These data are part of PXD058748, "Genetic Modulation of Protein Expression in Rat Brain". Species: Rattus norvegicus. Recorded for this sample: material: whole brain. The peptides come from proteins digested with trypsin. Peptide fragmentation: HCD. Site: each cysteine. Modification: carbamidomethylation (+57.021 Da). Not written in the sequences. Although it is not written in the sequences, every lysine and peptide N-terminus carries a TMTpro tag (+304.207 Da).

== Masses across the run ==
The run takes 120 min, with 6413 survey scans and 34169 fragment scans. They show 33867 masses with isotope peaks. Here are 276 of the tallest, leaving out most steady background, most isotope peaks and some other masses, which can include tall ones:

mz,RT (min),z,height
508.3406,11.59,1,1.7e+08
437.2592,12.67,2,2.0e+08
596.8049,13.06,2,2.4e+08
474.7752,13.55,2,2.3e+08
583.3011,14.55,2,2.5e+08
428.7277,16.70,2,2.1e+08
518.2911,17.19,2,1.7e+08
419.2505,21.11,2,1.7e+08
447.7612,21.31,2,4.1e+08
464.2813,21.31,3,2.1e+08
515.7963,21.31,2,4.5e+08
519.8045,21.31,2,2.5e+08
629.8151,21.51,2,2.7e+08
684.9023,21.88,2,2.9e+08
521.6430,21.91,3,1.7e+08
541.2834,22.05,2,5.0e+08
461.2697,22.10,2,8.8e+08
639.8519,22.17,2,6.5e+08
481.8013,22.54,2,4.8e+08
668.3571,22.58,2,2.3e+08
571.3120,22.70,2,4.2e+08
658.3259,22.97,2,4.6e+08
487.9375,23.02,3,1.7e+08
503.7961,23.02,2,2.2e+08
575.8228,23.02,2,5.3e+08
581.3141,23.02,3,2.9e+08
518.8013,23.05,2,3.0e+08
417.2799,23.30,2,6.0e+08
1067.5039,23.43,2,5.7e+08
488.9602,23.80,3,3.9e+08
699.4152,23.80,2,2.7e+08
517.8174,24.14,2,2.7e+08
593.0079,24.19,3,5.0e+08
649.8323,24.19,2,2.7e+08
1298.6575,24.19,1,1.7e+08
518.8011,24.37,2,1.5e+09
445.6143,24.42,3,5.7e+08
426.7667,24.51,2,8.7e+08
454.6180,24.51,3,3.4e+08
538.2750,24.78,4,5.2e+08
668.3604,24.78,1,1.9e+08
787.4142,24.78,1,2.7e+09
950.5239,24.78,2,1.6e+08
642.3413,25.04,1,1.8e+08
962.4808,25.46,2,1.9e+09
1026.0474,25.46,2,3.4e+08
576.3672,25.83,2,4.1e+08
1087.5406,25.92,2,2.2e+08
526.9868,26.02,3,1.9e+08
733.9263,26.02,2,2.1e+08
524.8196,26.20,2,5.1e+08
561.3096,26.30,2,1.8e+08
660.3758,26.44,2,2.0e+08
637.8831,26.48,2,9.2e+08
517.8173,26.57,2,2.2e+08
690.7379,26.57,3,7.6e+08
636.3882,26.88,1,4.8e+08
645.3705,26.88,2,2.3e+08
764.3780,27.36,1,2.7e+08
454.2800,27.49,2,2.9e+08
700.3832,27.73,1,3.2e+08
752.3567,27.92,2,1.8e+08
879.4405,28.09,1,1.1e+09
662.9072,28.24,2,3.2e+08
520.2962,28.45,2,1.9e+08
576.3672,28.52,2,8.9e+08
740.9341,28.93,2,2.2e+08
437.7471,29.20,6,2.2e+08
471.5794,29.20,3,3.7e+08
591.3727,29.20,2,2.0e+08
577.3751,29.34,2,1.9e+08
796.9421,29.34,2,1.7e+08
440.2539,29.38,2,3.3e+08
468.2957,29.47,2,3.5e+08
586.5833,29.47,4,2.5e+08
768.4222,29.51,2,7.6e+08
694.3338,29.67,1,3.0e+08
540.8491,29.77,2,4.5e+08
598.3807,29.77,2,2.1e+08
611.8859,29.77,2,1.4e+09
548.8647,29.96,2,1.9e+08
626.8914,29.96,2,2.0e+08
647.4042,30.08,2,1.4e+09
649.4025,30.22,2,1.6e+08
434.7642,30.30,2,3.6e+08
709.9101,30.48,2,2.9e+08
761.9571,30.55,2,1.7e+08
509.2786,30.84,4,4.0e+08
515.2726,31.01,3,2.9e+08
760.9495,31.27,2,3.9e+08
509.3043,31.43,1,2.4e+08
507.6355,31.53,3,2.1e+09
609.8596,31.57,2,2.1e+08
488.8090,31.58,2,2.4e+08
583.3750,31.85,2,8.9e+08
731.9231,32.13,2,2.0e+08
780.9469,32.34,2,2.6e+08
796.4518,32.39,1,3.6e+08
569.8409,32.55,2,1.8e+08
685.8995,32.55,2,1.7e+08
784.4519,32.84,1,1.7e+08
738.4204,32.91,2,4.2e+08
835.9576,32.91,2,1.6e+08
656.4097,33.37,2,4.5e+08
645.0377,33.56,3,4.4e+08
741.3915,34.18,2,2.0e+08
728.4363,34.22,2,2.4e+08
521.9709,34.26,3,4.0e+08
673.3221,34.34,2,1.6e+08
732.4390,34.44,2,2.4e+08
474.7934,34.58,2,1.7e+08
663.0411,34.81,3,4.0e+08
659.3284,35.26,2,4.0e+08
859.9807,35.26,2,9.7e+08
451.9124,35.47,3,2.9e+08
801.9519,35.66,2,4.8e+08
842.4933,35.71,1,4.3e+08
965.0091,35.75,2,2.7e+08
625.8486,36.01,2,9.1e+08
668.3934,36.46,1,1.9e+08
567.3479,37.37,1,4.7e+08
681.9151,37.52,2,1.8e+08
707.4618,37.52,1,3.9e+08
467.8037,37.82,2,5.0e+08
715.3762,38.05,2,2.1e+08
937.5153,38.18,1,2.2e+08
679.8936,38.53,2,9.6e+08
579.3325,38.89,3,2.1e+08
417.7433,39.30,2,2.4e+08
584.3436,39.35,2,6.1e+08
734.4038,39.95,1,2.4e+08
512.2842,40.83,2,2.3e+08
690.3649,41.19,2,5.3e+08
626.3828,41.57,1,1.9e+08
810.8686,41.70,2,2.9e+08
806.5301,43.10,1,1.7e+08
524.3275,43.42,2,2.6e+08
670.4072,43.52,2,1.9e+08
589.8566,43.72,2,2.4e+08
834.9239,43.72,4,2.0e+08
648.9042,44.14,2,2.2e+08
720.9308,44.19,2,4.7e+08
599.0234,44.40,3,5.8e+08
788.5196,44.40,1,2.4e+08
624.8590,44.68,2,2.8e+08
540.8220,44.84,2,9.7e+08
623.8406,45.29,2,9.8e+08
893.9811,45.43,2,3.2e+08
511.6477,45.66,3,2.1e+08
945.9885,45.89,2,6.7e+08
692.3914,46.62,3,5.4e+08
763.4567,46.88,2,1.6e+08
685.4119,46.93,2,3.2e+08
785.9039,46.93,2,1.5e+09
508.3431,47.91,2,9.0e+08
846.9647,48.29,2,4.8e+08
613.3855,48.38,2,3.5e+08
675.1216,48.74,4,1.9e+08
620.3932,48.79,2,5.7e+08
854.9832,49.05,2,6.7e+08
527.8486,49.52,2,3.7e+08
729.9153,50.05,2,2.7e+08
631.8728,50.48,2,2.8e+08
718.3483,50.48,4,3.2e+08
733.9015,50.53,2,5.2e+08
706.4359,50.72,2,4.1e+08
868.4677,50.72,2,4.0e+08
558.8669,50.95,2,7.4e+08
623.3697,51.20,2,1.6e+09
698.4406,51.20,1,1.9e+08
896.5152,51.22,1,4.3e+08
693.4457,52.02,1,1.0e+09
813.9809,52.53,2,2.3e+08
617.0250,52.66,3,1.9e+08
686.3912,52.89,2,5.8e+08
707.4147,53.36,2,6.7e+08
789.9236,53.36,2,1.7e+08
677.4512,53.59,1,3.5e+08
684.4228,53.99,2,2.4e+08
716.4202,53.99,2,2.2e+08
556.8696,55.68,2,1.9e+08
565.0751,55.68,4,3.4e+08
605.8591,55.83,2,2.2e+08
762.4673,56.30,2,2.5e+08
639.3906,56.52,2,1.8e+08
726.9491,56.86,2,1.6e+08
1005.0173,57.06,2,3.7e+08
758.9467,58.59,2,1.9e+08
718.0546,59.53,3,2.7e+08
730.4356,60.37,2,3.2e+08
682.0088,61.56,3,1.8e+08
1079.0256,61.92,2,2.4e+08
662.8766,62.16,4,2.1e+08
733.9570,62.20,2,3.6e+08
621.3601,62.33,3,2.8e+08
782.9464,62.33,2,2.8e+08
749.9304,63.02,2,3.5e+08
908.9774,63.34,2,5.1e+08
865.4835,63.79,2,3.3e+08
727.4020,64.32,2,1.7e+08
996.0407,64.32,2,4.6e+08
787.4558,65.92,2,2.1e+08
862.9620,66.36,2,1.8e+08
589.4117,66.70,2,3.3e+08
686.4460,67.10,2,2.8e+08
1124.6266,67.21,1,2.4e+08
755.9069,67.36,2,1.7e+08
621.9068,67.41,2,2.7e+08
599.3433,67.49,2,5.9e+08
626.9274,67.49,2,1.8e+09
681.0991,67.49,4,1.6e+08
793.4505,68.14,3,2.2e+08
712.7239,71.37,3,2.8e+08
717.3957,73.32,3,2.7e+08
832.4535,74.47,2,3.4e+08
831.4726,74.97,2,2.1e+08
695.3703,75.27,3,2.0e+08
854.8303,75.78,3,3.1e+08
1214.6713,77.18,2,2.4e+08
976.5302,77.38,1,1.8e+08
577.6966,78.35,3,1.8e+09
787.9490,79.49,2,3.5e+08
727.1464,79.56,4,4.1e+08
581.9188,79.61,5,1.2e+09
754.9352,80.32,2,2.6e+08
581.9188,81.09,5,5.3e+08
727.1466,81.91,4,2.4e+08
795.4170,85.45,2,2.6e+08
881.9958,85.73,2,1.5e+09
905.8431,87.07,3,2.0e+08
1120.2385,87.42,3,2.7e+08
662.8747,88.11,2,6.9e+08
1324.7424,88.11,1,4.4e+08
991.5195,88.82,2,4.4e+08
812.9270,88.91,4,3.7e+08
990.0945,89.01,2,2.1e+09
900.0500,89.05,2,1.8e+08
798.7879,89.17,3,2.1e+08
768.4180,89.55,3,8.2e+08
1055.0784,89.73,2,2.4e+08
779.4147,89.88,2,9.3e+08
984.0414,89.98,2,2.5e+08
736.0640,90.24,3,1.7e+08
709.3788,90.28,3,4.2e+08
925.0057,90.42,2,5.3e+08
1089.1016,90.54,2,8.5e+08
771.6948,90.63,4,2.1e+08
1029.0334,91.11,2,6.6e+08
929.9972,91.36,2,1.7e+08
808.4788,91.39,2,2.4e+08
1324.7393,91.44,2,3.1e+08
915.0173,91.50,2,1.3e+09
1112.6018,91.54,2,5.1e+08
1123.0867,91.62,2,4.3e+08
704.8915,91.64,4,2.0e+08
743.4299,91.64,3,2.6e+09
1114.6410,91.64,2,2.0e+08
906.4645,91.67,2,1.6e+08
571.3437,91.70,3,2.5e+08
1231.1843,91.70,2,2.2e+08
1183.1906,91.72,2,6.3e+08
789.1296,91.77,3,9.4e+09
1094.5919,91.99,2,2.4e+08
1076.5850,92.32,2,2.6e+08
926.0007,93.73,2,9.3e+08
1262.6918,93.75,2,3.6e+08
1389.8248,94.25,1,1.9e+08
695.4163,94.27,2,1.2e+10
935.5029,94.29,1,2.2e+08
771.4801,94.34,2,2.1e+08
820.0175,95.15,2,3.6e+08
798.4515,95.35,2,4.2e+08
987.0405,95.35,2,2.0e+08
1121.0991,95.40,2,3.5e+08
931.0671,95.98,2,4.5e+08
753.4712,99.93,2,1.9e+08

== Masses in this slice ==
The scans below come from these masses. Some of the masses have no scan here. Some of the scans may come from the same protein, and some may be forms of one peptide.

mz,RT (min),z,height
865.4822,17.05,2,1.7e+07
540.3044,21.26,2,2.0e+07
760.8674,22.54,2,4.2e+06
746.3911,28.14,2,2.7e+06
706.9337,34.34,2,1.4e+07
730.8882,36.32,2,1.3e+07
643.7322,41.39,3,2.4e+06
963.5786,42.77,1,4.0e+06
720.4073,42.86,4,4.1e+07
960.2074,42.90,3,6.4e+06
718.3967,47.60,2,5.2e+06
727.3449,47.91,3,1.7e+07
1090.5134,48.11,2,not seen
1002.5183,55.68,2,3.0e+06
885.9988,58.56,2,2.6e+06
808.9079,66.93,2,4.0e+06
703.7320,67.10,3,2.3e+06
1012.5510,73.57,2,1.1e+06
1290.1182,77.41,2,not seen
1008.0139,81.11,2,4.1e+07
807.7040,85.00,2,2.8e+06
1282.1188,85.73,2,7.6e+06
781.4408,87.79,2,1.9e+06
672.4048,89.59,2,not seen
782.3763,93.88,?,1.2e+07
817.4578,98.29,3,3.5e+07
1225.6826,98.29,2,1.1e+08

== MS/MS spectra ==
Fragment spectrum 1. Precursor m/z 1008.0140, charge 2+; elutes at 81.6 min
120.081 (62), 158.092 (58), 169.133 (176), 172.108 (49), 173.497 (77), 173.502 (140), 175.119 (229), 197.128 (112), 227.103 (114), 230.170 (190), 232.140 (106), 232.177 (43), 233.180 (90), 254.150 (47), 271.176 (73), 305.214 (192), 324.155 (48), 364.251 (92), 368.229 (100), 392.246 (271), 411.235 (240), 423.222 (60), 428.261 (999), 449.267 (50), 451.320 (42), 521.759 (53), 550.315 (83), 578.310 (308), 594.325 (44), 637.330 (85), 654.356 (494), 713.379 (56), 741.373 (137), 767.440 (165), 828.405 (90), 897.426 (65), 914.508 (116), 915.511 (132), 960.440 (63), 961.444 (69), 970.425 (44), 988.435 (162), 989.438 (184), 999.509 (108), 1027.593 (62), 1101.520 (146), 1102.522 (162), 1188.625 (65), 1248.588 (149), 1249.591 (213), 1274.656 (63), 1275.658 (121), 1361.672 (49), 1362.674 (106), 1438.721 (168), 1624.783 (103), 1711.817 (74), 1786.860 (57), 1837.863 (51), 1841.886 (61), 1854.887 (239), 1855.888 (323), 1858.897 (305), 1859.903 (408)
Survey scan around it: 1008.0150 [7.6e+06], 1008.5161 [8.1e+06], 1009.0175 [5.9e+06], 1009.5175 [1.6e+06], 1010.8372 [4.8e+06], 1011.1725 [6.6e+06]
Ranking:
#1 SGEYSCIFLPEPVGR (prob. 0.99)
Source protein: Basigin (Bsg, P26453)
Annotated peaks: {"120.08": "imm(F)", "158.09": "y1-17", "169.13": "PV-28 internal", "175.12": "y1", "197.13": "PV internal", "227.10": "PE internal", "232.14": "y2", "254.15": "PVG internal", "305.21": "cleaved tag", "324.16": "PEP internal", "364.25": "a1", "392.25": "b1", "411.24": "y4-17", "423.22": "PEPV internal", "428.26": "y4", "449.27": "b2", "550.32": "a3", "578.31": "b3", "637.33": "y6-17", "654.36": "y6", "713.38": "a4", "741.37": "b4", "767.44": "y7", "828.41": "b5", "914.51": "y8", "915.51": "y8 isotope", "960.44": "a6", "961.44": "a6 isotope", "970.43": "b6-18", "988.44": "b6", "989.44": "b6 isotope", "999.51": "precursor-17^2", "1027.59": "y9", "1101.52": "b7", "1102.52": "b7 isotope", "1248.59": "b8", "1249.59": "b8 isotope", "1274.66": "y11", "1361.67": "b9"}

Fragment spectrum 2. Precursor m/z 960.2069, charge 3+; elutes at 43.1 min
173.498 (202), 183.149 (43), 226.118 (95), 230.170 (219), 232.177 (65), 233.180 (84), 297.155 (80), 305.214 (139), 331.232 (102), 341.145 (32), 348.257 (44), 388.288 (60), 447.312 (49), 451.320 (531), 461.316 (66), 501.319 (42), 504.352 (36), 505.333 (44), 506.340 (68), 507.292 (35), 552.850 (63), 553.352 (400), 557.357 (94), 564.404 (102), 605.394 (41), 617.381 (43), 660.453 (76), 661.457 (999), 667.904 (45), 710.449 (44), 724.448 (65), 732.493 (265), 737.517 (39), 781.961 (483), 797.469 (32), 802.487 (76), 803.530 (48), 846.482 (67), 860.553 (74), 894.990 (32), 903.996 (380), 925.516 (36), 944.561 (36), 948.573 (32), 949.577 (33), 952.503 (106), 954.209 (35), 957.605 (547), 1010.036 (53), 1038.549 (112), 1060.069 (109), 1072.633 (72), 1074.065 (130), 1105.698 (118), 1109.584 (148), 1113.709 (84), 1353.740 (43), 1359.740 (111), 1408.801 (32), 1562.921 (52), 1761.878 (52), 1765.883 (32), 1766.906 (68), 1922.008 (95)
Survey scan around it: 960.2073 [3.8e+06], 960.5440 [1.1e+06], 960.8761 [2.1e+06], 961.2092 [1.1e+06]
Ranking:
#1 RKPDQTLDEDDPGAAPLK (prob. 0.99)
Source protein: Basigin (Bsg, P26453)
Annotated peaks: {"226.12": "PGA internal", "297.16": "PGAA internal", "305.21": "cleaved tag", "331.23": "y3^2", "341.15": "PDQ internal", "447.31": "b2^2", "451.32": "y1", "461.32": "b1", "507.29": "PGAAPL internal", "553.35": "b4^2", "564.40": "y2", "617.38": "b5^2", "661.46": "y3", "667.90": "b6^2", "724.45": "b7^2", "732.49": "y4", "781.96": "b8^2", "803.53": "y5", "846.48": "b9^2", "860.55": "y6", "894.99": "b10-18^2", "904.00": "b10^2", "952.50": "b11-18^2", "954.21": "precursor-18^3", "957.61": "y7", "1010.04": "b12^2", "1038.55": "b13^2", "1072.63": "y8", "1074.07": "b14^2", "1105.70": "b4", "1109.58": "b15^2", "1562.92": "b8", "1922.01": "b11"}

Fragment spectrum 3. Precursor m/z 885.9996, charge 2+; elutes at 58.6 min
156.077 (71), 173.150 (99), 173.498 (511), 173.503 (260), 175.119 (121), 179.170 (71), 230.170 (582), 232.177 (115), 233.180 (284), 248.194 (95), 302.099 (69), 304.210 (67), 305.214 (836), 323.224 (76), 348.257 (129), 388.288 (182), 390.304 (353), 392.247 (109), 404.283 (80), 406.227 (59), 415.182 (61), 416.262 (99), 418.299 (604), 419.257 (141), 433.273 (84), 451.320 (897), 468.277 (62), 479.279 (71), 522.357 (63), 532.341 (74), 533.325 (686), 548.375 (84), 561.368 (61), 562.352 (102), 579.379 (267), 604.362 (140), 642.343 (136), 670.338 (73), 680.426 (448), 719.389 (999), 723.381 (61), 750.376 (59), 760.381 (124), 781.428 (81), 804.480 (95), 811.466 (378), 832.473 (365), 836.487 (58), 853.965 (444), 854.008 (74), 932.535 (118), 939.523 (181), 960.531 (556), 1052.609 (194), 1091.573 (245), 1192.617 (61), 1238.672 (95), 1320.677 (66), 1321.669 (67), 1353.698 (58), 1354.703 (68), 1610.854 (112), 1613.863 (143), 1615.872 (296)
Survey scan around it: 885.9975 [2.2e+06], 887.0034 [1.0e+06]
Ranking:
#1 IDADIQMTQK (prob. 0.99)
Source protein: RAB, member of RAS oncogene family like 2 (Rabl2, A0A0G2QC52)
Annotated peaks: {"302.10": "DAD internal", "305.21": "cleaved tag", "390.30": "a1", "415.18": "DADI internal", "418.30": "b1", "451.32": "y1", "533.33": "b2", "561.37": "y2-18", "562.35": "y2-17", "579.38": "y2", "604.36": "b3", "680.43": "y3", "719.39": "b4", "804.48": "a5", "811.47": "y4", "832.47": "b5", "932.54": "a6", "939.52": "y5", "960.53": "b6", "1052.61": "y6", "1091.57": "b7", "1192.62": "b8", "1238.67": "y8", "1320.68": "b9", "1321.67": "b9 isotope", "1353.70": "y9", "1354.70": "y9 isotope"}

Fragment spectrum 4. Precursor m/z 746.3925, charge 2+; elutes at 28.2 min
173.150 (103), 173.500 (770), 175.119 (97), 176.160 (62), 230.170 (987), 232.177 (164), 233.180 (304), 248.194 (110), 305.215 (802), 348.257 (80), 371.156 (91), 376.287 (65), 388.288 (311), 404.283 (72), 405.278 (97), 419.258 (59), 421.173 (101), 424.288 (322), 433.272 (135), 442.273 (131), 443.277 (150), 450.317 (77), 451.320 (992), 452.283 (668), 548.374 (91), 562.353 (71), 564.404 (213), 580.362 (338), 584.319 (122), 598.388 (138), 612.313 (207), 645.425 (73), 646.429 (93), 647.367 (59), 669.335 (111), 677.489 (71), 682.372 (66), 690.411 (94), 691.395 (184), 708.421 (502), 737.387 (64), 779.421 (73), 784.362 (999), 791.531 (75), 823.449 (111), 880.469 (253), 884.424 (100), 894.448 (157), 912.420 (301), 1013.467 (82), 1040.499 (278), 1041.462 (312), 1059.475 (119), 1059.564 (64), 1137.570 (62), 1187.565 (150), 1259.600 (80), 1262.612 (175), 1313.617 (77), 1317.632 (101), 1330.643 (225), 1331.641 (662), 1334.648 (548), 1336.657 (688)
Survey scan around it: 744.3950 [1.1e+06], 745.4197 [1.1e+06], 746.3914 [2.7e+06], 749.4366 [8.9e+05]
Ranking:
#1 FCGDQEK (prob. 0.99)
Source protein: GDP-fucose protein O-fucosyltransferase 2 (Pofut2, D3ZUN5)
Annotated peaks: {"305.22": "cleaved tag", "424.29": "a1", "451.32": "y1", "452.28": "b1", "562.35": "y2-18", "580.36": "y2", "584.32": "a2", "612.31": "b2", "669.34": "b3", "690.41": "y3-18", "691.40": "y3-17", "708.42": "y3", "737.39": "precursor-18^2", "784.36": "b4", "823.45": "y4", "880.47": "y5", "884.42": "a5", "912.42": "b5", "1013.47": "a6", "1040.50": "y6", "1041.46": "b6"}

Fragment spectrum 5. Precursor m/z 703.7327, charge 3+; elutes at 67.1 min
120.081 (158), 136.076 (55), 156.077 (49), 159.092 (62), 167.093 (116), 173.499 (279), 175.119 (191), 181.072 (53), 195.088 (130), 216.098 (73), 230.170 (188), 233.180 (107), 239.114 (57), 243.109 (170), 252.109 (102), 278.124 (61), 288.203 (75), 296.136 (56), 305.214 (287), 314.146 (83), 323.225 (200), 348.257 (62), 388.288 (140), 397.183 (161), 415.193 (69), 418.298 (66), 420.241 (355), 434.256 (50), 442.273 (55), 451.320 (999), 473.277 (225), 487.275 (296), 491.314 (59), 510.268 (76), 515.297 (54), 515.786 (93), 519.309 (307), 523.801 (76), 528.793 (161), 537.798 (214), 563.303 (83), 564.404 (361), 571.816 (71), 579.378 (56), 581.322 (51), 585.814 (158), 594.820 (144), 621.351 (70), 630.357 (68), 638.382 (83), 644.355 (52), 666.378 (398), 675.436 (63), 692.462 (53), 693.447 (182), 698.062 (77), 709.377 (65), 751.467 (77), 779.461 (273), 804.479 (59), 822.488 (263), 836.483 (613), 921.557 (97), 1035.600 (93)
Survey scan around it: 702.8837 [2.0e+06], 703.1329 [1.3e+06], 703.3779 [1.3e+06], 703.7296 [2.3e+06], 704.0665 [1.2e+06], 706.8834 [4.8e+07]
Ranking:
#1 DVFLGHTNVEEIK (prob. 0.99)
Source protein: Complement C1r subcomponent (C1r, B5DEH7)
Annotated peaks: {"120.08": "imm(F)", "167.09": "GH-28 internal", "195.09": "GH internal", "216.10": "TN internal", "239.11": "HT internal", "278.12": "GHT-18 internal", "296.14": "GHT internal", "305.21": "cleaved tag", "420.24": "b1", "451.32": "y1", "487.28": "b6^2", "491.31": "a2", "519.31": "b2", "528.79": "b7-18^2", "537.80": "b7^2", "564.40": "y2", "585.81": "b8-18^2", "594.82": "b8^2", "638.38": "a3", "644.36": "b9^2", "666.38": "b3", "675.44": "y3-18", "693.45": "y3", "698.06": "precursor-17^3", "751.47": "a4", "779.46": "b4", "804.48": "y4-18", "822.49": "y4", "836.48": "b5", "921.56": "y5", "1035.60": "y6"}

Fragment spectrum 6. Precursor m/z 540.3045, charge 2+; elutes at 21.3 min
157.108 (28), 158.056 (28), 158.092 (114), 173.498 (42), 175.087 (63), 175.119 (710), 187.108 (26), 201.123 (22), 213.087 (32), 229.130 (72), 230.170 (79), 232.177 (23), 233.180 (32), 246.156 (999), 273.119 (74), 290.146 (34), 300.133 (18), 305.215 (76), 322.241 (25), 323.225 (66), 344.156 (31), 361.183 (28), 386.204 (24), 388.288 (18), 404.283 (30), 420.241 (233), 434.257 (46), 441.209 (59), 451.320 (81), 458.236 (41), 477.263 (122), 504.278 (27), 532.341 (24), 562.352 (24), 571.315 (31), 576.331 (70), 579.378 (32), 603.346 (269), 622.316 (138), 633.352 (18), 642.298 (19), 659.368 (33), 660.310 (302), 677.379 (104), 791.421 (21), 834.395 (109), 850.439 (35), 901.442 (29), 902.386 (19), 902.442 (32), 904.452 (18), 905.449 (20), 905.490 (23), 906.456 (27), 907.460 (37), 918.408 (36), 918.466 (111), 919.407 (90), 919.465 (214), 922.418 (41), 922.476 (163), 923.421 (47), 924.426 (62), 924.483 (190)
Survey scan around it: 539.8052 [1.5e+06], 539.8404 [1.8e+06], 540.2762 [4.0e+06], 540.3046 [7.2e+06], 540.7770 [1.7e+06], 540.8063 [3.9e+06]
Ranking:
#1 GDVTIDR (prob. 0.98)
Source protein: Pleckstrin homology domain containing A5 (Plekha5, E9PTG5)
Annotated peaks: {"157.11": "y1-18", "158.09": "y1-17", "175.12": "y1", "273.12": "y2-17", "290.15": "y2", "305.22": "cleaved tag", "386.20": "y3-17", "477.26": "b2", "504.28": "y4", "576.33": "b3", "603.35": "y5", "659.37": "b4-18", "677.38": "b4", "905.49": "b6"}

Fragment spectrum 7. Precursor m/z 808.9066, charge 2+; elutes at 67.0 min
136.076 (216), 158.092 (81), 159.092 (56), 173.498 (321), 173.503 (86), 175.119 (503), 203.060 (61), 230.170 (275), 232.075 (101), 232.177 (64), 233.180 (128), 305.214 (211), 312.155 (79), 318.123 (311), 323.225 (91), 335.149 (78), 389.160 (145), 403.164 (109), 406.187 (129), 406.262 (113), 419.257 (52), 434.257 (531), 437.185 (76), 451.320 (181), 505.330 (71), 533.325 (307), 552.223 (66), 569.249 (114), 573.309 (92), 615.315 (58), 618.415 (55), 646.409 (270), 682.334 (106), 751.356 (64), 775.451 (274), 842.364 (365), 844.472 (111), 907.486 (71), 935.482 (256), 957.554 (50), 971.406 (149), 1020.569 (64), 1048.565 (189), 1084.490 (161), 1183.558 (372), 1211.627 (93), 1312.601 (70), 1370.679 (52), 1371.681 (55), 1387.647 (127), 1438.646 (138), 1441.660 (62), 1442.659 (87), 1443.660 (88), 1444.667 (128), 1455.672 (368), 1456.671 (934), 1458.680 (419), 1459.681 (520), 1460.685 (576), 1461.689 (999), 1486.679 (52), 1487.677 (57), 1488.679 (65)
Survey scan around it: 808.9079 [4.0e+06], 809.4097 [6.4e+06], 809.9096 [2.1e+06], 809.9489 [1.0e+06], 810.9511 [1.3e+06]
Ranking:
#1 EVIECLYACR (prob. 0.99)
Source protein: Calsyntenin-3 (Clstn3, Q8R553)
Annotated peaks: {"136.08": "imm(Y)", "158.09": "y1-17", "175.12": "y1", "232.08": "AC internal", "305.21": "cleaved tag", "318.12": "y2-17", "335.15": "y2", "389.16": "y3-17", "403.16": "IEC internal", "406.19": "y3", "406.26": "a1", "434.26": "b1", "437.19": "CLY internal", "505.33": "a2", "533.33": "b2", "552.22": "y4-17", "569.25": "y4", "618.42": "a3", "646.41": "b3", "682.33": "y5", "775.45": "b4", "842.36": "y6", "907.49": "a5", "935.48": "b5", "971.41": "y7", "1020.57": "a6", "1048.57": "b6", "1084.49": "y8", "1183.56": "y9", "1211.63": "b7"}

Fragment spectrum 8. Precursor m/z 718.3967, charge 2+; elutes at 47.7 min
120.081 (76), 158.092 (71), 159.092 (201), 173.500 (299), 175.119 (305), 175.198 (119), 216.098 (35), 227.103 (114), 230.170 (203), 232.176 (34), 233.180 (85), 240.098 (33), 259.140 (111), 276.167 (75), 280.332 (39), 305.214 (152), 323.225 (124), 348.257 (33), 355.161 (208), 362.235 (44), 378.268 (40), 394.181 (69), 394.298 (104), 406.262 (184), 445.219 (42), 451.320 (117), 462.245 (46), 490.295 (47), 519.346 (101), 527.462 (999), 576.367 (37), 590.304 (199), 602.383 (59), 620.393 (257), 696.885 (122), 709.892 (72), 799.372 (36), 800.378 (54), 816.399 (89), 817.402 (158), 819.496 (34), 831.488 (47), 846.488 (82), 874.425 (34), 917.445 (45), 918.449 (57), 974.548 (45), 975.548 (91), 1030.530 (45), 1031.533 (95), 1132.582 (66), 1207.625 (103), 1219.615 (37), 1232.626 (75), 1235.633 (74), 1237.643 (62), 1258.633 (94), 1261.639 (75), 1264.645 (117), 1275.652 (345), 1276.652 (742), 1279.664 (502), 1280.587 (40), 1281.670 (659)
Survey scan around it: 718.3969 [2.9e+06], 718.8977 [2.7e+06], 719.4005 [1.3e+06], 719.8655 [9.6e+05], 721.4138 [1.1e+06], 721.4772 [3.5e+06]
Ranking:
#1 TLTPEQWTR (prob. 0.99)
Source protein: BolA-like protein 2 (Bola2, D4A9P7)
Annotated peaks: {"158.09": "y1-17", "159.09": "imm(W)", "175.12": "y1", "259.14": "y2-17", "276.17": "y2", "305.21": "cleaved tag", "355.16": "PEQ internal", "378.27": "a1", "406.26": "b1", "445.22": "y3-17", "462.25": "y3", "519.35": "b2", "590.30": "y4", "602.38": "b3-18", "620.39": "b3", "799.37": "y6-17", "816.40": "y6", "846.49": "b5", "917.45": "y7", "974.55": "b6", "1030.53": "y8"}

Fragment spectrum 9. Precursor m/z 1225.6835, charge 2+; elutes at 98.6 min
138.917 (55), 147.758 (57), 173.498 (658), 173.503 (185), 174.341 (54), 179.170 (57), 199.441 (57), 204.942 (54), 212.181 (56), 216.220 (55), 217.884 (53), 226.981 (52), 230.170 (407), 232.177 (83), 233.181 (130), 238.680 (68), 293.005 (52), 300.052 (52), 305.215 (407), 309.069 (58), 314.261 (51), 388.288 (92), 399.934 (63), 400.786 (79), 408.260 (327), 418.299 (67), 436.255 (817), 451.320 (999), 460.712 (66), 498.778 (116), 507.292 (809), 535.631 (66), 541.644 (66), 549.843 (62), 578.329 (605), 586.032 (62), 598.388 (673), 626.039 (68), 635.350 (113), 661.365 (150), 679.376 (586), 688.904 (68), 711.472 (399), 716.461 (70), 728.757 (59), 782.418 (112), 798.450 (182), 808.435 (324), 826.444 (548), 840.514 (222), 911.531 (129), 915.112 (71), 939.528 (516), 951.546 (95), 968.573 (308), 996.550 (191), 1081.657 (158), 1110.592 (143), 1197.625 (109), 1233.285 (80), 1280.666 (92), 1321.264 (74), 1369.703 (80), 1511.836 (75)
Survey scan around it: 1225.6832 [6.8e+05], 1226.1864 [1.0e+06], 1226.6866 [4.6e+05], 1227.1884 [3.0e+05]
Ranking:
#1 MAATFIGNSTAIQELFK (prob. 0.99)
Source protein: a variant or close relative of Tubulin beta-5 chain (Tubb5, P69897)
Annotated peaks: {"305.22": "cleaved tag", "408.26": "a1", "436.26": "b1", "451.32": "y1", "507.29": "b2", "578.33": "b3", "598.39": "y2", "661.37": "b4-18", "679.38": "b4", "711.47": "y3", "798.45": "a5", "808.44": "b5-18", "826.44": "b5", "840.51": "y4", "911.53": "a6", "939.53": "b6", "951.55": "y5-17", "968.57": "y5", "996.55": "b7", "1081.66": "y6", "1110.59": "b8", "1197.63": "b9", "1280.67": "b10-18", "1369.70": "b11", "1511.84": "y11"}

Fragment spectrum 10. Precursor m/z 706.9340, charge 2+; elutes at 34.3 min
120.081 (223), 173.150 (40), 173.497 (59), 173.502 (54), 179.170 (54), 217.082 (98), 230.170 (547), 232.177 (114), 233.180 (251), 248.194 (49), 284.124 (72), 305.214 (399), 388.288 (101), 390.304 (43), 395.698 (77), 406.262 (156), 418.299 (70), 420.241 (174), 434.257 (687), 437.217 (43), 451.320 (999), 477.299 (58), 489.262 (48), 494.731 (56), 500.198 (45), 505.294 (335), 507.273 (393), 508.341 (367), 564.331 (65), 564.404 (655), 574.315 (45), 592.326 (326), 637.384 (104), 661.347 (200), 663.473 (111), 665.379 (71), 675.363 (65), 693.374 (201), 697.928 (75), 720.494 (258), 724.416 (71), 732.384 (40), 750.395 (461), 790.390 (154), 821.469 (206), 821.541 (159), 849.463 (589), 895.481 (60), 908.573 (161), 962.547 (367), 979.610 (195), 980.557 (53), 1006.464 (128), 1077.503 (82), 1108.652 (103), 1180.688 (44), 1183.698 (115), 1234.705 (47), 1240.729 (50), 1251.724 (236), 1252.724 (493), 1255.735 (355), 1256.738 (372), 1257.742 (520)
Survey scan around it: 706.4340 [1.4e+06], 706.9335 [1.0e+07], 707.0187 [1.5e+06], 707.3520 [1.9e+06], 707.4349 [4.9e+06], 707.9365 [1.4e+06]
Ranking:
#1 EASTGVLK (prob. 0.99)
Source protein: Cytoskeleton-associated protein 5 (Ckap5, A0A8I6ALB1)
Annotated peaks: {"305.21": "cleaved tag", "406.26": "a1", "434.26": "b1", "451.32": "y1", "477.30": "a2", "505.29": "b2", "564.33": "a3", "564.40": "y2", "574.32": "b3-18", "592.33": "b3", "663.47": "y3", "665.38": "a4", "675.36": "b4-18", "693.37": "b4", "697.93": "precursor-18^2", "720.49": "y4", "732.38": "b5-18", "750.40": "b5", "821.47": "a6", "821.54": "y5", "849.46": "b6", "908.57": "y6", "962.55": "b7", "979.61": "y7"}

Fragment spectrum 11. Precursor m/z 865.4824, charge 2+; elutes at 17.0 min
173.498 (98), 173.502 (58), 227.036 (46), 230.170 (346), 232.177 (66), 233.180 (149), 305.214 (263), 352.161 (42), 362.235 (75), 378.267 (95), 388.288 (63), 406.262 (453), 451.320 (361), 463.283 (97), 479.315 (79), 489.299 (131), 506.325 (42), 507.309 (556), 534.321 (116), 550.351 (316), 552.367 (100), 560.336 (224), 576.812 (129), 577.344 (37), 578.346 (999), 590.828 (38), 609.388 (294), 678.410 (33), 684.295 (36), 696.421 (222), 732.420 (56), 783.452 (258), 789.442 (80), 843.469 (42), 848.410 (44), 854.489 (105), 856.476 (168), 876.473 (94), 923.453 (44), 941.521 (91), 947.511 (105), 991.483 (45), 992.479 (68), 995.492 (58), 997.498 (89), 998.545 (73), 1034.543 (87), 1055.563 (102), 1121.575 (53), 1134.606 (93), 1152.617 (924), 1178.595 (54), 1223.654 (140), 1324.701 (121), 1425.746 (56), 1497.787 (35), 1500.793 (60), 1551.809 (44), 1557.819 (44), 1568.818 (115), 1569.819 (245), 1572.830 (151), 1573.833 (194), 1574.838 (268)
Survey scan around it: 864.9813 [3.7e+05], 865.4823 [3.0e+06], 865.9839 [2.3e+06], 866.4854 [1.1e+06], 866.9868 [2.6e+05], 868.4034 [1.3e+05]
Ranking:
#1 TTAPGGSASSGTK (prob. 0.99)
Source protein: Cytoskeleton-associated protein 5 (Ckap5, A0A8I6ALB1)
Annotated peaks: {"305.21": "cleaved tag", "378.27": "a1", "406.26": "b1", "451.32": "y1", "479.32": "a2", "489.30": "b2-18", "507.31": "b2", "550.35": "a3", "552.37": "y2", "560.34": "b3-18", "576.81": "y10^2", "578.35": "b3", "609.39": "y3", "678.41": "y4-18", "696.42": "y4", "732.42": "b5", "783.45": "y5", "789.44": "b6", "854.49": "y6", "856.48": "precursor-18^2", "876.47": "b7", "941.52": "y7", "947.51": "b8", "998.55": "y8", "1034.54": "b9", "1055.56": "y9", "1121.58": "b10", "1134.61": "y10-18", "1152.62": "y10", "1178.60": "b11", "1223.65": "y11", "1324.70": "y12"}

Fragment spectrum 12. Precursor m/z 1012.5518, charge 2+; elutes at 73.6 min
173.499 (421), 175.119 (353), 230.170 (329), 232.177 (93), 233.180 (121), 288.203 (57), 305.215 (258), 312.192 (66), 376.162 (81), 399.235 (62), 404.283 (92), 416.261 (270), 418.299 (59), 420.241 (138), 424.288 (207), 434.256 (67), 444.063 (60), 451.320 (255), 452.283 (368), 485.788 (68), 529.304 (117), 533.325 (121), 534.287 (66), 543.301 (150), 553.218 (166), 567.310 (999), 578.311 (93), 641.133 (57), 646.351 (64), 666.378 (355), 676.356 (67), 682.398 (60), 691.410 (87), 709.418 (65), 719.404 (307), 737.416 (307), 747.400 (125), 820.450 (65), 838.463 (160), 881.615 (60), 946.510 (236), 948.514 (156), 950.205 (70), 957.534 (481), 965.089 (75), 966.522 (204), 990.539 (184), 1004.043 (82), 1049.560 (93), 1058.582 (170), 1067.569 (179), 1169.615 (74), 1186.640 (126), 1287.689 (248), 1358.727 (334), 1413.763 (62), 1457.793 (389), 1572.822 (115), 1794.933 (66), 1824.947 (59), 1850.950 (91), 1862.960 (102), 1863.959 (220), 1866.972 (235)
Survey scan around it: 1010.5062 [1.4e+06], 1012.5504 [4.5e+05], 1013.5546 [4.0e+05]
Ranking:
#1 FDVATQTPLTTEQLR (prob. 0.99)
Source protein: Alanine--tRNA ligase, mitochondrial (Aars2, D3ZX08)
Annotated peaks: {"175.12": "y1", "288.20": "y2", "305.22": "cleaved tag", "312.19": "TPL internal", "399.24": "y3-17", "416.26": "y3", "424.29": "a1", "452.28": "b1", "567.31": "b2", "646.35": "y5", "666.38": "b3", "709.42": "a4", "719.40": "b4-18", "737.42": "b4", "747.40": "y6", "820.45": "b5-18", "838.46": "b5", "948.51": "b6-18", "957.53": "y8", "966.52": "b6", "1004.04": "precursor-17^2", "1049.56": "b7-18", "1058.58": "y9", "1067.57": "b7", "1169.62": "y10-17", "1186.64": "y10", "1287.69": "y11", "1358.73": "y12", "1457.79": "y13", "1572.82": "y14"}

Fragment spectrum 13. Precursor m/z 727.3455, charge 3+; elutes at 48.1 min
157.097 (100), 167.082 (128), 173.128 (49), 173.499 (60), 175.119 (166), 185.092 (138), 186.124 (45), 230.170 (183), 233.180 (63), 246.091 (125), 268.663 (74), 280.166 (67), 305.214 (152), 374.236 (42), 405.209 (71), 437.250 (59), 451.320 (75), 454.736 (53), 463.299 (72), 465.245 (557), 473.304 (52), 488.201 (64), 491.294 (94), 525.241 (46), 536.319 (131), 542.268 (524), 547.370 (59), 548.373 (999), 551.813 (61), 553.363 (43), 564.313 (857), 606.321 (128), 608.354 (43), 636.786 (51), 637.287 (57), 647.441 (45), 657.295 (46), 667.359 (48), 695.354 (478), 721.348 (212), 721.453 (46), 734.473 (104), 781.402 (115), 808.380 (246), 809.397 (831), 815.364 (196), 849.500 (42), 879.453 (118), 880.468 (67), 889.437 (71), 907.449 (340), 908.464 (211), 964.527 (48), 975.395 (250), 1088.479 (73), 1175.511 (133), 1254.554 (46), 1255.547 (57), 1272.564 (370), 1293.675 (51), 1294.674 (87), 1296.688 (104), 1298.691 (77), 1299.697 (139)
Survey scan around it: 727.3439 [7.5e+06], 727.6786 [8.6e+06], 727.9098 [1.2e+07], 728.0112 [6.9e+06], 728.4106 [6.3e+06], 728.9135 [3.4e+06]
Ranking:
#1 CVMNVPSLCGTDHTER (prob. 0.99)
Source protein: Protein kinase C beta type (Prkcb, P68403)
Annotated peaks: {"157.10": "PS-28 internal", "167.08": "PS-18 internal", "175.12": "y1", "185.09": "PS internal", "246.09": "MN internal", "305.21": "cleaved tag", "405.21": "y3", "437.25": "a1", "465.25": "b1", "488.20": "y8^2", "525.24": "y4-17", "536.32": "a2", "542.27": "y4", "564.31": "b2", "636.79": "y11^2", "637.29": "y11^2 isotope", "657.30": "y5", "667.36": "a3", "695.35": "b3", "721.35": "precursor-18^3", "781.40": "a4", "809.40": "b4", "815.36": "y7", "880.47": "a5", "908.46": "b5", "975.40": "y8", "1088.48": "y9", "1175.51": "y10", "1254.55": "y11-18", "1255.55": "y11-17", "1272.56": "y11"}

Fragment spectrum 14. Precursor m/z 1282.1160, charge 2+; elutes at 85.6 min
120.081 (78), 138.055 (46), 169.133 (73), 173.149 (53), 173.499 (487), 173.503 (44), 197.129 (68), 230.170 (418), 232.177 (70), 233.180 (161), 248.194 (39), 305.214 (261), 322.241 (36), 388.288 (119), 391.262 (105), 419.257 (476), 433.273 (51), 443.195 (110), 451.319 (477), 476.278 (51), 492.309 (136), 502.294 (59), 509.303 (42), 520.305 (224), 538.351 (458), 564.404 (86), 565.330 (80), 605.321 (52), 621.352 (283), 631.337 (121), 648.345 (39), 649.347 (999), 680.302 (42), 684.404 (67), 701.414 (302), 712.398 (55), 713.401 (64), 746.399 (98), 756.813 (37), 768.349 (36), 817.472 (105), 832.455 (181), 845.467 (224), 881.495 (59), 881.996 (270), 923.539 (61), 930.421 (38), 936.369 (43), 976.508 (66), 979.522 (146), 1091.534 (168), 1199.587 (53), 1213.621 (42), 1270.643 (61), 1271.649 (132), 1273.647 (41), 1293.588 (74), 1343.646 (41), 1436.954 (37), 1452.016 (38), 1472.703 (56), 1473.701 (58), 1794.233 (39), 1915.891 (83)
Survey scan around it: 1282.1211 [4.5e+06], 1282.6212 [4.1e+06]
Ranking:
#1 NTEPVMDSDGSFFMYSK (prob. 0.99)
Source protein: Ig gamma-2B chain C region (Igh-1a, P20761)
Annotated peaks: {"120.08": "imm(F)", "169.13": "PV-28 internal", "197.13": "PV internal", "305.21": "cleaved tag", "391.26": "a1", "419.26": "b1", "443.20": "PVMD internal", "451.32": "y1", "492.31": "a2", "502.29": "b2-18", "520.31": "b2", "538.35": "y2", "621.35": "a3", "631.34": "b3-18", "649.35": "b3", "701.41": "y3", "746.40": "b4", "817.47": "a5", "832.46": "y4", "845.47": "b5", "976.51": "b6", "979.52": "y5", "1091.53": "b7", "1213.62": "y7", "1270.64": "y8", "1293.59": "b9", "1472.70": "y10", "1473.70": "y10 isotope"}

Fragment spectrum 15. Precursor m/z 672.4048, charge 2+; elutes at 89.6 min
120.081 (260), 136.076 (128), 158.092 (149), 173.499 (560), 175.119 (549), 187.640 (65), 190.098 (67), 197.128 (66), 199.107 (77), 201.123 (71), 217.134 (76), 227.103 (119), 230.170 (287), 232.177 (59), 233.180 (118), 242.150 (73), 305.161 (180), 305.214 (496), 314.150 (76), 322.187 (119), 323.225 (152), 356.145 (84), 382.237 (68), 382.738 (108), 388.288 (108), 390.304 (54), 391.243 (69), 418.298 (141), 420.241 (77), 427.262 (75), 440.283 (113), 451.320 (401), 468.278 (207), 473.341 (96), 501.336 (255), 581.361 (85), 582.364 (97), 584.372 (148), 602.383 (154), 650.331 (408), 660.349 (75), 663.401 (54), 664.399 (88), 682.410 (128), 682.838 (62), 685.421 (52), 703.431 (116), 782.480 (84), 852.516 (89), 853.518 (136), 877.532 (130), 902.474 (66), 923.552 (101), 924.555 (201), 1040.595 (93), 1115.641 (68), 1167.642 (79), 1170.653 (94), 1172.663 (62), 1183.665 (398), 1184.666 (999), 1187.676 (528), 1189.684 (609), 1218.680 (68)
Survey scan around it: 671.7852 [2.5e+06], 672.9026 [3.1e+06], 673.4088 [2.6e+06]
Ranking:
#1 YLTVAAVFR (prob. 0.99)
Source protein: Tubulin beta-5 chain (Tubb5, P69897) (or a close relative)
Annotated peaks: {"120.08": "imm(F)", "136.08": "imm(Y)", "158.09": "y1-17", "175.12": "y1", "242.15": "VAA internal", "305.16": "y2-17", "305.21": "cleaved tag", "322.19": "y2", "440.28": "a1", "468.28": "b1", "581.36": "b2", "663.40": "precursor-18^2", "664.40": "b3-18", "682.41": "b3", "852.52": "b5", "923.55": "b6"}

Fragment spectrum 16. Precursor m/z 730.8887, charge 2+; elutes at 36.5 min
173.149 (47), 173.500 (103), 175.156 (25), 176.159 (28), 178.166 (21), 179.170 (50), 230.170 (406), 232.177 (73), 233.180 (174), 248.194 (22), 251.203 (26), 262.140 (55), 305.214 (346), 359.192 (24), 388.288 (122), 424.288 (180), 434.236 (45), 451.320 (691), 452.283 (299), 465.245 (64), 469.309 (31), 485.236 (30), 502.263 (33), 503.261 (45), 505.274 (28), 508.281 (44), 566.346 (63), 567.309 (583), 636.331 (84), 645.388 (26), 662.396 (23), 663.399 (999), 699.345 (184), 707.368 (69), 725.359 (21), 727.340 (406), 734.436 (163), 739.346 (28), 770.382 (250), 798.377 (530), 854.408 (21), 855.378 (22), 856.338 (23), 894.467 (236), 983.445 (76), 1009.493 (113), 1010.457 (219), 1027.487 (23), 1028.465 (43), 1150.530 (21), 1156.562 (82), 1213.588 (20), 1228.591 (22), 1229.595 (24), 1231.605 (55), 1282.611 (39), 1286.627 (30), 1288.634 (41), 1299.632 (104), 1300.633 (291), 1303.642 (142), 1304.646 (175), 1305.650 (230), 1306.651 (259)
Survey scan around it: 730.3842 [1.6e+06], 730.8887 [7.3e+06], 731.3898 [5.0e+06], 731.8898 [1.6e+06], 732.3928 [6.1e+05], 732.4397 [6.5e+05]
Ranking:
#1 FDCAPDK (prob. 0.99)
Source protein: Lysosomal alpha-glucosidase (Gaa, Q6P7A9)
Annotated peaks: {"305.21": "cleaved tag", "424.29": "a1", "451.32": "y1", "452.28": "b1", "566.35": "y2", "567.31": "b2", "645.39": "y3-18", "663.40": "y3", "699.35": "a3", "727.34": "b3", "734.44": "y4", "770.38": "a4", "798.38": "b4", "894.47": "y5", "1009.49": "y6", "1010.46": "b6"}

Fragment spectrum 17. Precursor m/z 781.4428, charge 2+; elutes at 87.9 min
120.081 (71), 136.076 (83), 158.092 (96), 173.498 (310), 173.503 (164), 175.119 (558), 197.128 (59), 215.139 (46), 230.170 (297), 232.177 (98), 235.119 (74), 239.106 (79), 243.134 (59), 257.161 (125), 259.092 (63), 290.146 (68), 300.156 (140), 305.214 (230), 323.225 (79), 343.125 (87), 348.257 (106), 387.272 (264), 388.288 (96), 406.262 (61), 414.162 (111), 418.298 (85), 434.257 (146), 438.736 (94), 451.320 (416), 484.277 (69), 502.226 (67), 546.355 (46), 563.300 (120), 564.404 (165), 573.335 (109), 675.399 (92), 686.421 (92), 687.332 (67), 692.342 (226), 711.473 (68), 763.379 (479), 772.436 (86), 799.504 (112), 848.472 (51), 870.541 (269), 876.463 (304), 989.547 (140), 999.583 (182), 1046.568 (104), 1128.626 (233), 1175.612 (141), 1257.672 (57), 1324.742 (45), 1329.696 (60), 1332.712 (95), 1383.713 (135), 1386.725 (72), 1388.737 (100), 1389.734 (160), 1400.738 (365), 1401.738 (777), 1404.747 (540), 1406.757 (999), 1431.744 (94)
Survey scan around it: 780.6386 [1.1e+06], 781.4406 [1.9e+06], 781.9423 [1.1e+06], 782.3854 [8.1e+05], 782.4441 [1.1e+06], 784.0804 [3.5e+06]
Ranking:
#1 EEEALLGEIVR (prob. 0.99)
Source protein: Ras-interacting protein 1 (Rasip1, A0A8L2QHS0)
Annotated peaks: {"158.09": "y1-17", "175.12": "y1", "257.16": "y2-17", "300.16": "LGE internal", "305.21": "cleaved tag", "387.27": "y3", "406.26": "a1", "434.26": "b1", "563.30": "b2", "573.34": "y5", "686.42": "y6", "692.34": "b3", "763.38": "b4", "772.44": "precursor-18^2", "799.50": "y7", "848.47": "a5", "870.54": "y8", "876.46": "b5", "989.55": "b6", "999.58": "y9", "1046.57": "b7", "1128.63": "y10", "1175.61": "b8"}

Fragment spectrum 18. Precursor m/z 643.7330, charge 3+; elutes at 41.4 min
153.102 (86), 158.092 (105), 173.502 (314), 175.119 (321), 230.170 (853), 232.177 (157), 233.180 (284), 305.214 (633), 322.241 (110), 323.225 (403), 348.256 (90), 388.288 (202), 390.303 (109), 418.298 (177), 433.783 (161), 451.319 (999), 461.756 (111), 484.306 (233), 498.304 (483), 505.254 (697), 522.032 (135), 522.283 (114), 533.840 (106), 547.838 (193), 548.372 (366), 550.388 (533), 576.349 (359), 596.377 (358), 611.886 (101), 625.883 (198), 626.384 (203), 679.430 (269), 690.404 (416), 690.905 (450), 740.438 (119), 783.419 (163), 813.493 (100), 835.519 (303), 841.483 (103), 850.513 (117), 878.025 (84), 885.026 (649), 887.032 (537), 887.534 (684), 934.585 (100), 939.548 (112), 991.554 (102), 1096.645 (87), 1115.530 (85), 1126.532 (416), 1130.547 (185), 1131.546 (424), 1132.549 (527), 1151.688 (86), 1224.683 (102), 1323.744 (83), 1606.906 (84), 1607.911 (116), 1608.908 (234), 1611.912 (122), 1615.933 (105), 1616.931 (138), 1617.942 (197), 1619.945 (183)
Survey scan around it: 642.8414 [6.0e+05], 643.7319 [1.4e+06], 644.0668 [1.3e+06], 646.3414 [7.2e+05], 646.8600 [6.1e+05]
Ranking:
#1 KEEVGVEVK (prob. 0.99)
Source protein: F-box only protein 21 (Predicted) (Fbxo21, A6J1M6)
Annotated peaks: {"305.21": "cleaved tag", "433.78": "b2^2", "451.32": "y1", "498.30": "b3^2", "547.84": "b4^2", "550.39": "y2", "576.35": "b5^2", "625.88": "b6^2", "626.38": "b6^2 isotope", "679.43": "y3", "690.40": "b7^2", "690.91": "b7^2 isotope", "835.52": "y5", "934.59": "y6", "1151.69": "b5"}

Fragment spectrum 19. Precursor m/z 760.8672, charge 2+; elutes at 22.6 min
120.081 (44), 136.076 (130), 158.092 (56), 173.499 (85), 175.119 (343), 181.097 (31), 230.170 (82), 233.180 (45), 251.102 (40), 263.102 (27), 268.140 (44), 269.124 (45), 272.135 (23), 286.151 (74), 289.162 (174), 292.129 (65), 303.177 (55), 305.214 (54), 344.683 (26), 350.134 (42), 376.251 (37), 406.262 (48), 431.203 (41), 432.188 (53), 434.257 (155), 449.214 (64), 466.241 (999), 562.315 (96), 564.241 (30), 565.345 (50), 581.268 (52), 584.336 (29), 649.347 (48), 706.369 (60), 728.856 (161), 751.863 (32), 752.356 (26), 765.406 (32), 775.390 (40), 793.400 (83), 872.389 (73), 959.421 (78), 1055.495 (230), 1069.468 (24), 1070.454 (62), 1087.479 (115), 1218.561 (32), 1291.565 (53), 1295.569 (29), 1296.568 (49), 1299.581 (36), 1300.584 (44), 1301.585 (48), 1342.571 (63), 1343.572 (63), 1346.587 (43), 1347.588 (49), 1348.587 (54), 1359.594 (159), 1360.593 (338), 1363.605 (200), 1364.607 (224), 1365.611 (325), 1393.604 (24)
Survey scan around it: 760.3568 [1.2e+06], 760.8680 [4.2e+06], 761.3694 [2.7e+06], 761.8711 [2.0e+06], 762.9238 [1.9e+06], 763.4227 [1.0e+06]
Ranking:
#1 EQSGSFDYQR (prob. 0.99)
Source protein: DENN domain containing 1A (Dennd1a, A0ABK0LPF5)
Annotated peaks: {"120.08": "imm(F)", "136.08": "imm(Y)", "158.09": "y1-17", "175.12": "y1", "263.10": "FD internal", "286.15": "y2-17", "292.13": "YQ internal", "303.18": "y2", "305.21": "cleaved tag", "350.13": "SFD internal", "406.26": "a1", "434.26": "b1", "449.21": "y3-17", "466.24": "y3", "562.32": "b2", "564.24": "y4-17", "581.27": "y4", "649.35": "b3", "706.37": "b4", "751.86": "precursor-18^2", "752.36": "precursor-17^2", "765.41": "a5", "775.39": "b5-18", "793.40": "b5", "872.39": "y7", "959.42": "y8", "1055.50": "b7", "1069.47": "y9-18", "1070.45": "y9-17", "1087.48": "y9", "1218.56": "b8"}

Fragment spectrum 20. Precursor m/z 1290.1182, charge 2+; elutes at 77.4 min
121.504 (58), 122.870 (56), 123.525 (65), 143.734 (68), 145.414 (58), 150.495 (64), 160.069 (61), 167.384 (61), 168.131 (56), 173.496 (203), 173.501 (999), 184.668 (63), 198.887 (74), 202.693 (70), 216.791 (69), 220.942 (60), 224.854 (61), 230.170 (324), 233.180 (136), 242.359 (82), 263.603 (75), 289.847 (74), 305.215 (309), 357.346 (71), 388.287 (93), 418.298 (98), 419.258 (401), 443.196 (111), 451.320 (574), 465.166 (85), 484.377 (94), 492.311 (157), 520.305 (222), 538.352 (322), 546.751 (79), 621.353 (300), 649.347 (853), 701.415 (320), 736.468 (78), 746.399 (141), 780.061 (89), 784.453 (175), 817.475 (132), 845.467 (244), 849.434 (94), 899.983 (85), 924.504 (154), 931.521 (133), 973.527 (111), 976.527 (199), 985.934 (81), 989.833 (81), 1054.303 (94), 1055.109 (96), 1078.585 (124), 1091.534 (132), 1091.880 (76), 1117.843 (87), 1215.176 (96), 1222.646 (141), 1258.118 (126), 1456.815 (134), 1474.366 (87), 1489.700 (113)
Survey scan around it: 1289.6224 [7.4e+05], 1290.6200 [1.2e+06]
Compared with scan 14, the neutral mass is about 16.00 Da heavier. The peaks in common include that scan's b2, b3, b4, b5, b7, y1, y2 and y3.
Ranking:
#1 NTEPVMDSDGSFFM[Oxidation]YSK (prob. 0.95)
Source protein: Ig gamma-2B chain C region (Igh-1a, P20761)
Annotated peaks: {"305.22": "cleaved tag", "419.26": "b1", "443.20": "PVMD internal", "451.32": "y1", "492.31": "a2", "520.31": "b2", "538.35": "y2", "621.35": "a3", "649.35": "b3", "701.42": "y3", "746.40": "b4", "784.45": "y4-64", "817.48": "a5", "845.47": "b5", "931.52": "y5-64", "1078.59": "y6-64", "1091.53": "b7", "1222.65": "y8-64", "1258.12": "precursor-64^2"}

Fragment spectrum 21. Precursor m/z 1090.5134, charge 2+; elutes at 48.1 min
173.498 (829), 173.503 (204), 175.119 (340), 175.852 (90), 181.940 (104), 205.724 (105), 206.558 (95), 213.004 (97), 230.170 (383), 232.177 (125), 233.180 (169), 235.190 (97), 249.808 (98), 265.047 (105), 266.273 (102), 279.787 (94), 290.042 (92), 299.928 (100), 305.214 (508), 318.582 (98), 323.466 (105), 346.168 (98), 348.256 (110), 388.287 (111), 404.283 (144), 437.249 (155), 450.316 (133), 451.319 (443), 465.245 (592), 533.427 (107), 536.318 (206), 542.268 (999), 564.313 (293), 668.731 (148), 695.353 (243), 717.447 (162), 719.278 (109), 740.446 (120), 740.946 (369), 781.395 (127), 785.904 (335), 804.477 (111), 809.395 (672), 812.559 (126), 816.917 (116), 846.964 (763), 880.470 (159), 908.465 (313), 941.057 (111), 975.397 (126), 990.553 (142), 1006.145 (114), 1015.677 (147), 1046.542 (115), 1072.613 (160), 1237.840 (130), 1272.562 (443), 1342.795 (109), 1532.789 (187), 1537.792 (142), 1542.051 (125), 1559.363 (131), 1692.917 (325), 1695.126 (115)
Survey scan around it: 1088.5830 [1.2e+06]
The same neutral mass as scan 13, in a different charge state and at about the same time. Shared peaks include that scan's b2, b3, b4, b5, y1, y4, y8 and y11.
Ranking:
#1 CVMNVPSLCGTDHTER (prob. 0.99)
Source protein: Protein kinase C beta type (Prkcb, P68403)
Annotated peaks: {"175.12": "y1", "305.21": "cleaved tag", "437.25": "a1", "465.25": "b1", "536.32": "a2", "542.27": "y4", "564.31": "b2", "695.35": "b3", "809.40": "b4", "880.47": "a5", "908.47": "b5", "975.40": "y8", "1272.56": "y11"}

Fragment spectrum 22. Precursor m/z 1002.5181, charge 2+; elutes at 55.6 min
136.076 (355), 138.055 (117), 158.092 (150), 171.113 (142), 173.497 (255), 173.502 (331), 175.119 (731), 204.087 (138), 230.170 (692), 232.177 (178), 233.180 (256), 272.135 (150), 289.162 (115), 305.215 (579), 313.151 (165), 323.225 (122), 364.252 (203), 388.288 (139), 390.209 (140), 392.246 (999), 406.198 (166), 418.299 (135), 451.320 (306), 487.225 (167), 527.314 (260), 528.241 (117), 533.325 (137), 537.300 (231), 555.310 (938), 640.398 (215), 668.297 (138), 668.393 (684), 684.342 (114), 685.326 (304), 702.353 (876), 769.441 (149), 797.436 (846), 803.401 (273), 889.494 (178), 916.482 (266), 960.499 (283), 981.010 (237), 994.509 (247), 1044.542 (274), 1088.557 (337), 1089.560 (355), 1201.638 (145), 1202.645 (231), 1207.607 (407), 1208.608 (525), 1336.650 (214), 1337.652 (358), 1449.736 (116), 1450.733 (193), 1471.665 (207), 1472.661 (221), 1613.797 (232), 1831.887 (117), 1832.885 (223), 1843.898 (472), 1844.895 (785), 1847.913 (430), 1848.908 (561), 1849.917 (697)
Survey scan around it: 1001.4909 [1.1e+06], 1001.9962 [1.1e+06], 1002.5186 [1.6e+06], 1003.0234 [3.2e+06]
Ranking:
#1 SYIEYQLTPTNTNR (prob. 0.99)
Source protein: Sorting nexin 9 (Snx9, A0A8I6A3C7)
Annotated peaks: {"136.08": "imm(Y)", "158.09": "y1-17", "175.12": "y1", "272.14": "y2-17", "289.16": "y2", "305.22": "cleaved tag", "313.15": "PTN internal", "364.25": "a1", "390.21": "y3", "392.25": "b1", "406.20": "YIE internal", "487.23": "y4-17", "527.31": "a2", "528.24": "PTNTN internal", "537.30": "b2-18", "555.31": "b2", "640.40": "a3", "668.39": "b3", "684.34": "y6-18", "685.33": "y6-17", "702.35": "y6", "769.44": "a4", "797.44": "b4", "803.40": "y7", "916.48": "y8", "960.50": "b5", "1044.54": "y9", "1088.56": "b6", "1089.56": "b6 isotope", "1201.64": "b7", "1207.61": "y10", "1208.61": "y10 isotope", "1336.65": "y11", "1449.74": "y12", "1450.73": "y12 isotope"}

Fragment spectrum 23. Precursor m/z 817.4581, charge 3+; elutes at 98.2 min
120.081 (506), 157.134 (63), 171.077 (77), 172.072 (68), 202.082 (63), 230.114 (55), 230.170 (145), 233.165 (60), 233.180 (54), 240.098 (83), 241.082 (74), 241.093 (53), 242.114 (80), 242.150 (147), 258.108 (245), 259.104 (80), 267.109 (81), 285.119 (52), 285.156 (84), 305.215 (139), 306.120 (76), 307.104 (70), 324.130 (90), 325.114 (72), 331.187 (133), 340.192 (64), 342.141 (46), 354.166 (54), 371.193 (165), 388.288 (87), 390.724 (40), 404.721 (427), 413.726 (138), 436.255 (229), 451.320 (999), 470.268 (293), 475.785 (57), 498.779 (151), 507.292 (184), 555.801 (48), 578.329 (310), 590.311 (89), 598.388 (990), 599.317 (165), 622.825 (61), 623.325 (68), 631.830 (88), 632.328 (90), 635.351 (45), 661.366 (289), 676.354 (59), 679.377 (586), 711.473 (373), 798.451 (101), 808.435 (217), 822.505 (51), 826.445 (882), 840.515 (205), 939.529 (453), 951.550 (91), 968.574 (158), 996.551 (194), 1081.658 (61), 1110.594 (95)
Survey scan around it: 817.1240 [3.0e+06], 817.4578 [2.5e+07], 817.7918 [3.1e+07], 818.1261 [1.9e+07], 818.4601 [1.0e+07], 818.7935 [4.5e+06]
Same neutral mass as scan 9, in a different charge state and at about the same time. Shared peaks include scan 9's b7, b8, y1, y2, y3, y4, y5 and y6.
Ranking:
#1 MAATFIGNSTAIQELFK (prob. 0.99)
Source protein: a variant or close relative of Tubulin beta-5 chain (Tubb5, P69897)
Annotated peaks: {"120.08": "imm(F)", "172.07": "GN internal", "202.08": "NS internal", "230.11": "QE-28 internal", "240.10": "QE-18 internal", "241.09": "GNS-18 internal", "242.15": "IQ internal", "258.11": "QE internal", "259.10": "GNS internal", "285.16": "IGN internal", "305.22": "cleaved tag", "371.19": "IQE internal", "436.26": "b1", "451.32": "y1", "475.79": "y5-18^2", "507.29": "b2", "578.33": "b3", "598.39": "y2", "661.37": "b4-18", "679.38": "b4", "711.47": "y3", "798.45": "a5", "808.44": "b5-18", "822.51": "y4-18", "826.45": "b5", "840.52": "y4", "939.53": "b6", "951.55": "y5-17", "968.57": "y5", "996.55": "b7", "1081.66": "y6", "1110.59": "b8"}

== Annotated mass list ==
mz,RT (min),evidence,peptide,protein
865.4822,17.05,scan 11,TTAPGGSASSGTK,Ckap5
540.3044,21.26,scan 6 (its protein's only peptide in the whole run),GDVTIDR,Plekha5 (rests on one peptide)
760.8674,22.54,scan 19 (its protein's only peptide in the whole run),EQSGSFDYQR,Dennd1a (rests on one peptide)
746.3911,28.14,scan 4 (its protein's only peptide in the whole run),FCGDQEK,Pofut2 (rests on one peptide)
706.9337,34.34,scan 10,EASTGVLK,Ckap5
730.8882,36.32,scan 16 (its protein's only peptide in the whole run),FDCAPDK,Gaa (rests on one peptide)
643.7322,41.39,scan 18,KEEVGVEVK,Fbxo21
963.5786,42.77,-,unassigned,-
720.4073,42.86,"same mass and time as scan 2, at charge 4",RKPDQTLDEDDPGAAPLK,Bsg
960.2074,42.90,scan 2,RKPDQTLDEDDPGAAPLK,Bsg
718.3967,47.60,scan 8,TLTPEQWTR,Bola2
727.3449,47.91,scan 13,CVMNVPSLCGTDHTER,Prkcb
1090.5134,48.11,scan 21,CVMNVPSLCGTDHTER,Prkcb
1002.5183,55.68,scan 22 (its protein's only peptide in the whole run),SYIEYQLTPTNTNR,Snx9 (rests on one peptide)
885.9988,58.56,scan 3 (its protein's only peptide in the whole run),IDADIQMTQK,Rabl2 (rests on one peptide)
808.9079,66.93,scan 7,EVIECLYACR,Clstn3
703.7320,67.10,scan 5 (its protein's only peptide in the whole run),DVFLGHTNVEEIK,C1r (rests on one peptide)
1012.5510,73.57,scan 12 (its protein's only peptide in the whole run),FDVATQTPLTTEQLR,Aars2 (rests on one peptide)
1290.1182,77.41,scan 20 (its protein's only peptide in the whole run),NTEPVMDSDGSFFM[Oxidation]YSK,Igh-1a (rests on one peptide)
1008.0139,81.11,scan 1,SGEYSCIFLPEPVGR,Bsg
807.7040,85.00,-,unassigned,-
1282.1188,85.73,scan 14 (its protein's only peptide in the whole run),NTEPVMDSDGSFFMYSK,Igh-1a (rests on one peptide)
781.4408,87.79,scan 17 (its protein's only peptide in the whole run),EEEALLGEIVR,Rasip1 (rests on one peptide)
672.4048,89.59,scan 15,YLTVAAVFR,Tubb5 (or a close relative)
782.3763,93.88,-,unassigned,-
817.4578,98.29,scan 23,MAATFIGNSTAIQELFK,a variant or close relative of Tubb5
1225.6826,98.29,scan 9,MAATFIGNSTAIQELFK,a variant or close relative of Tubb5

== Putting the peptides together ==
- Scans 1 and 2: 2 peptides of Basigin (Bsg, P26453). These scans cover residues 198-212 and 352-369 of its 388 residues.
- Scans 9, 15 and 23: 2 peptides of Tubulin beta-5 chain (Tubb5, P69897) or of its close relatives.
- Scans 10 and 11: 2 peptides of Cytoskeleton-associated protein 5 (Ckap5, A0A8I6ALB1). These scans cover residues 560-572 and 1641-1648 of its 2040 residues.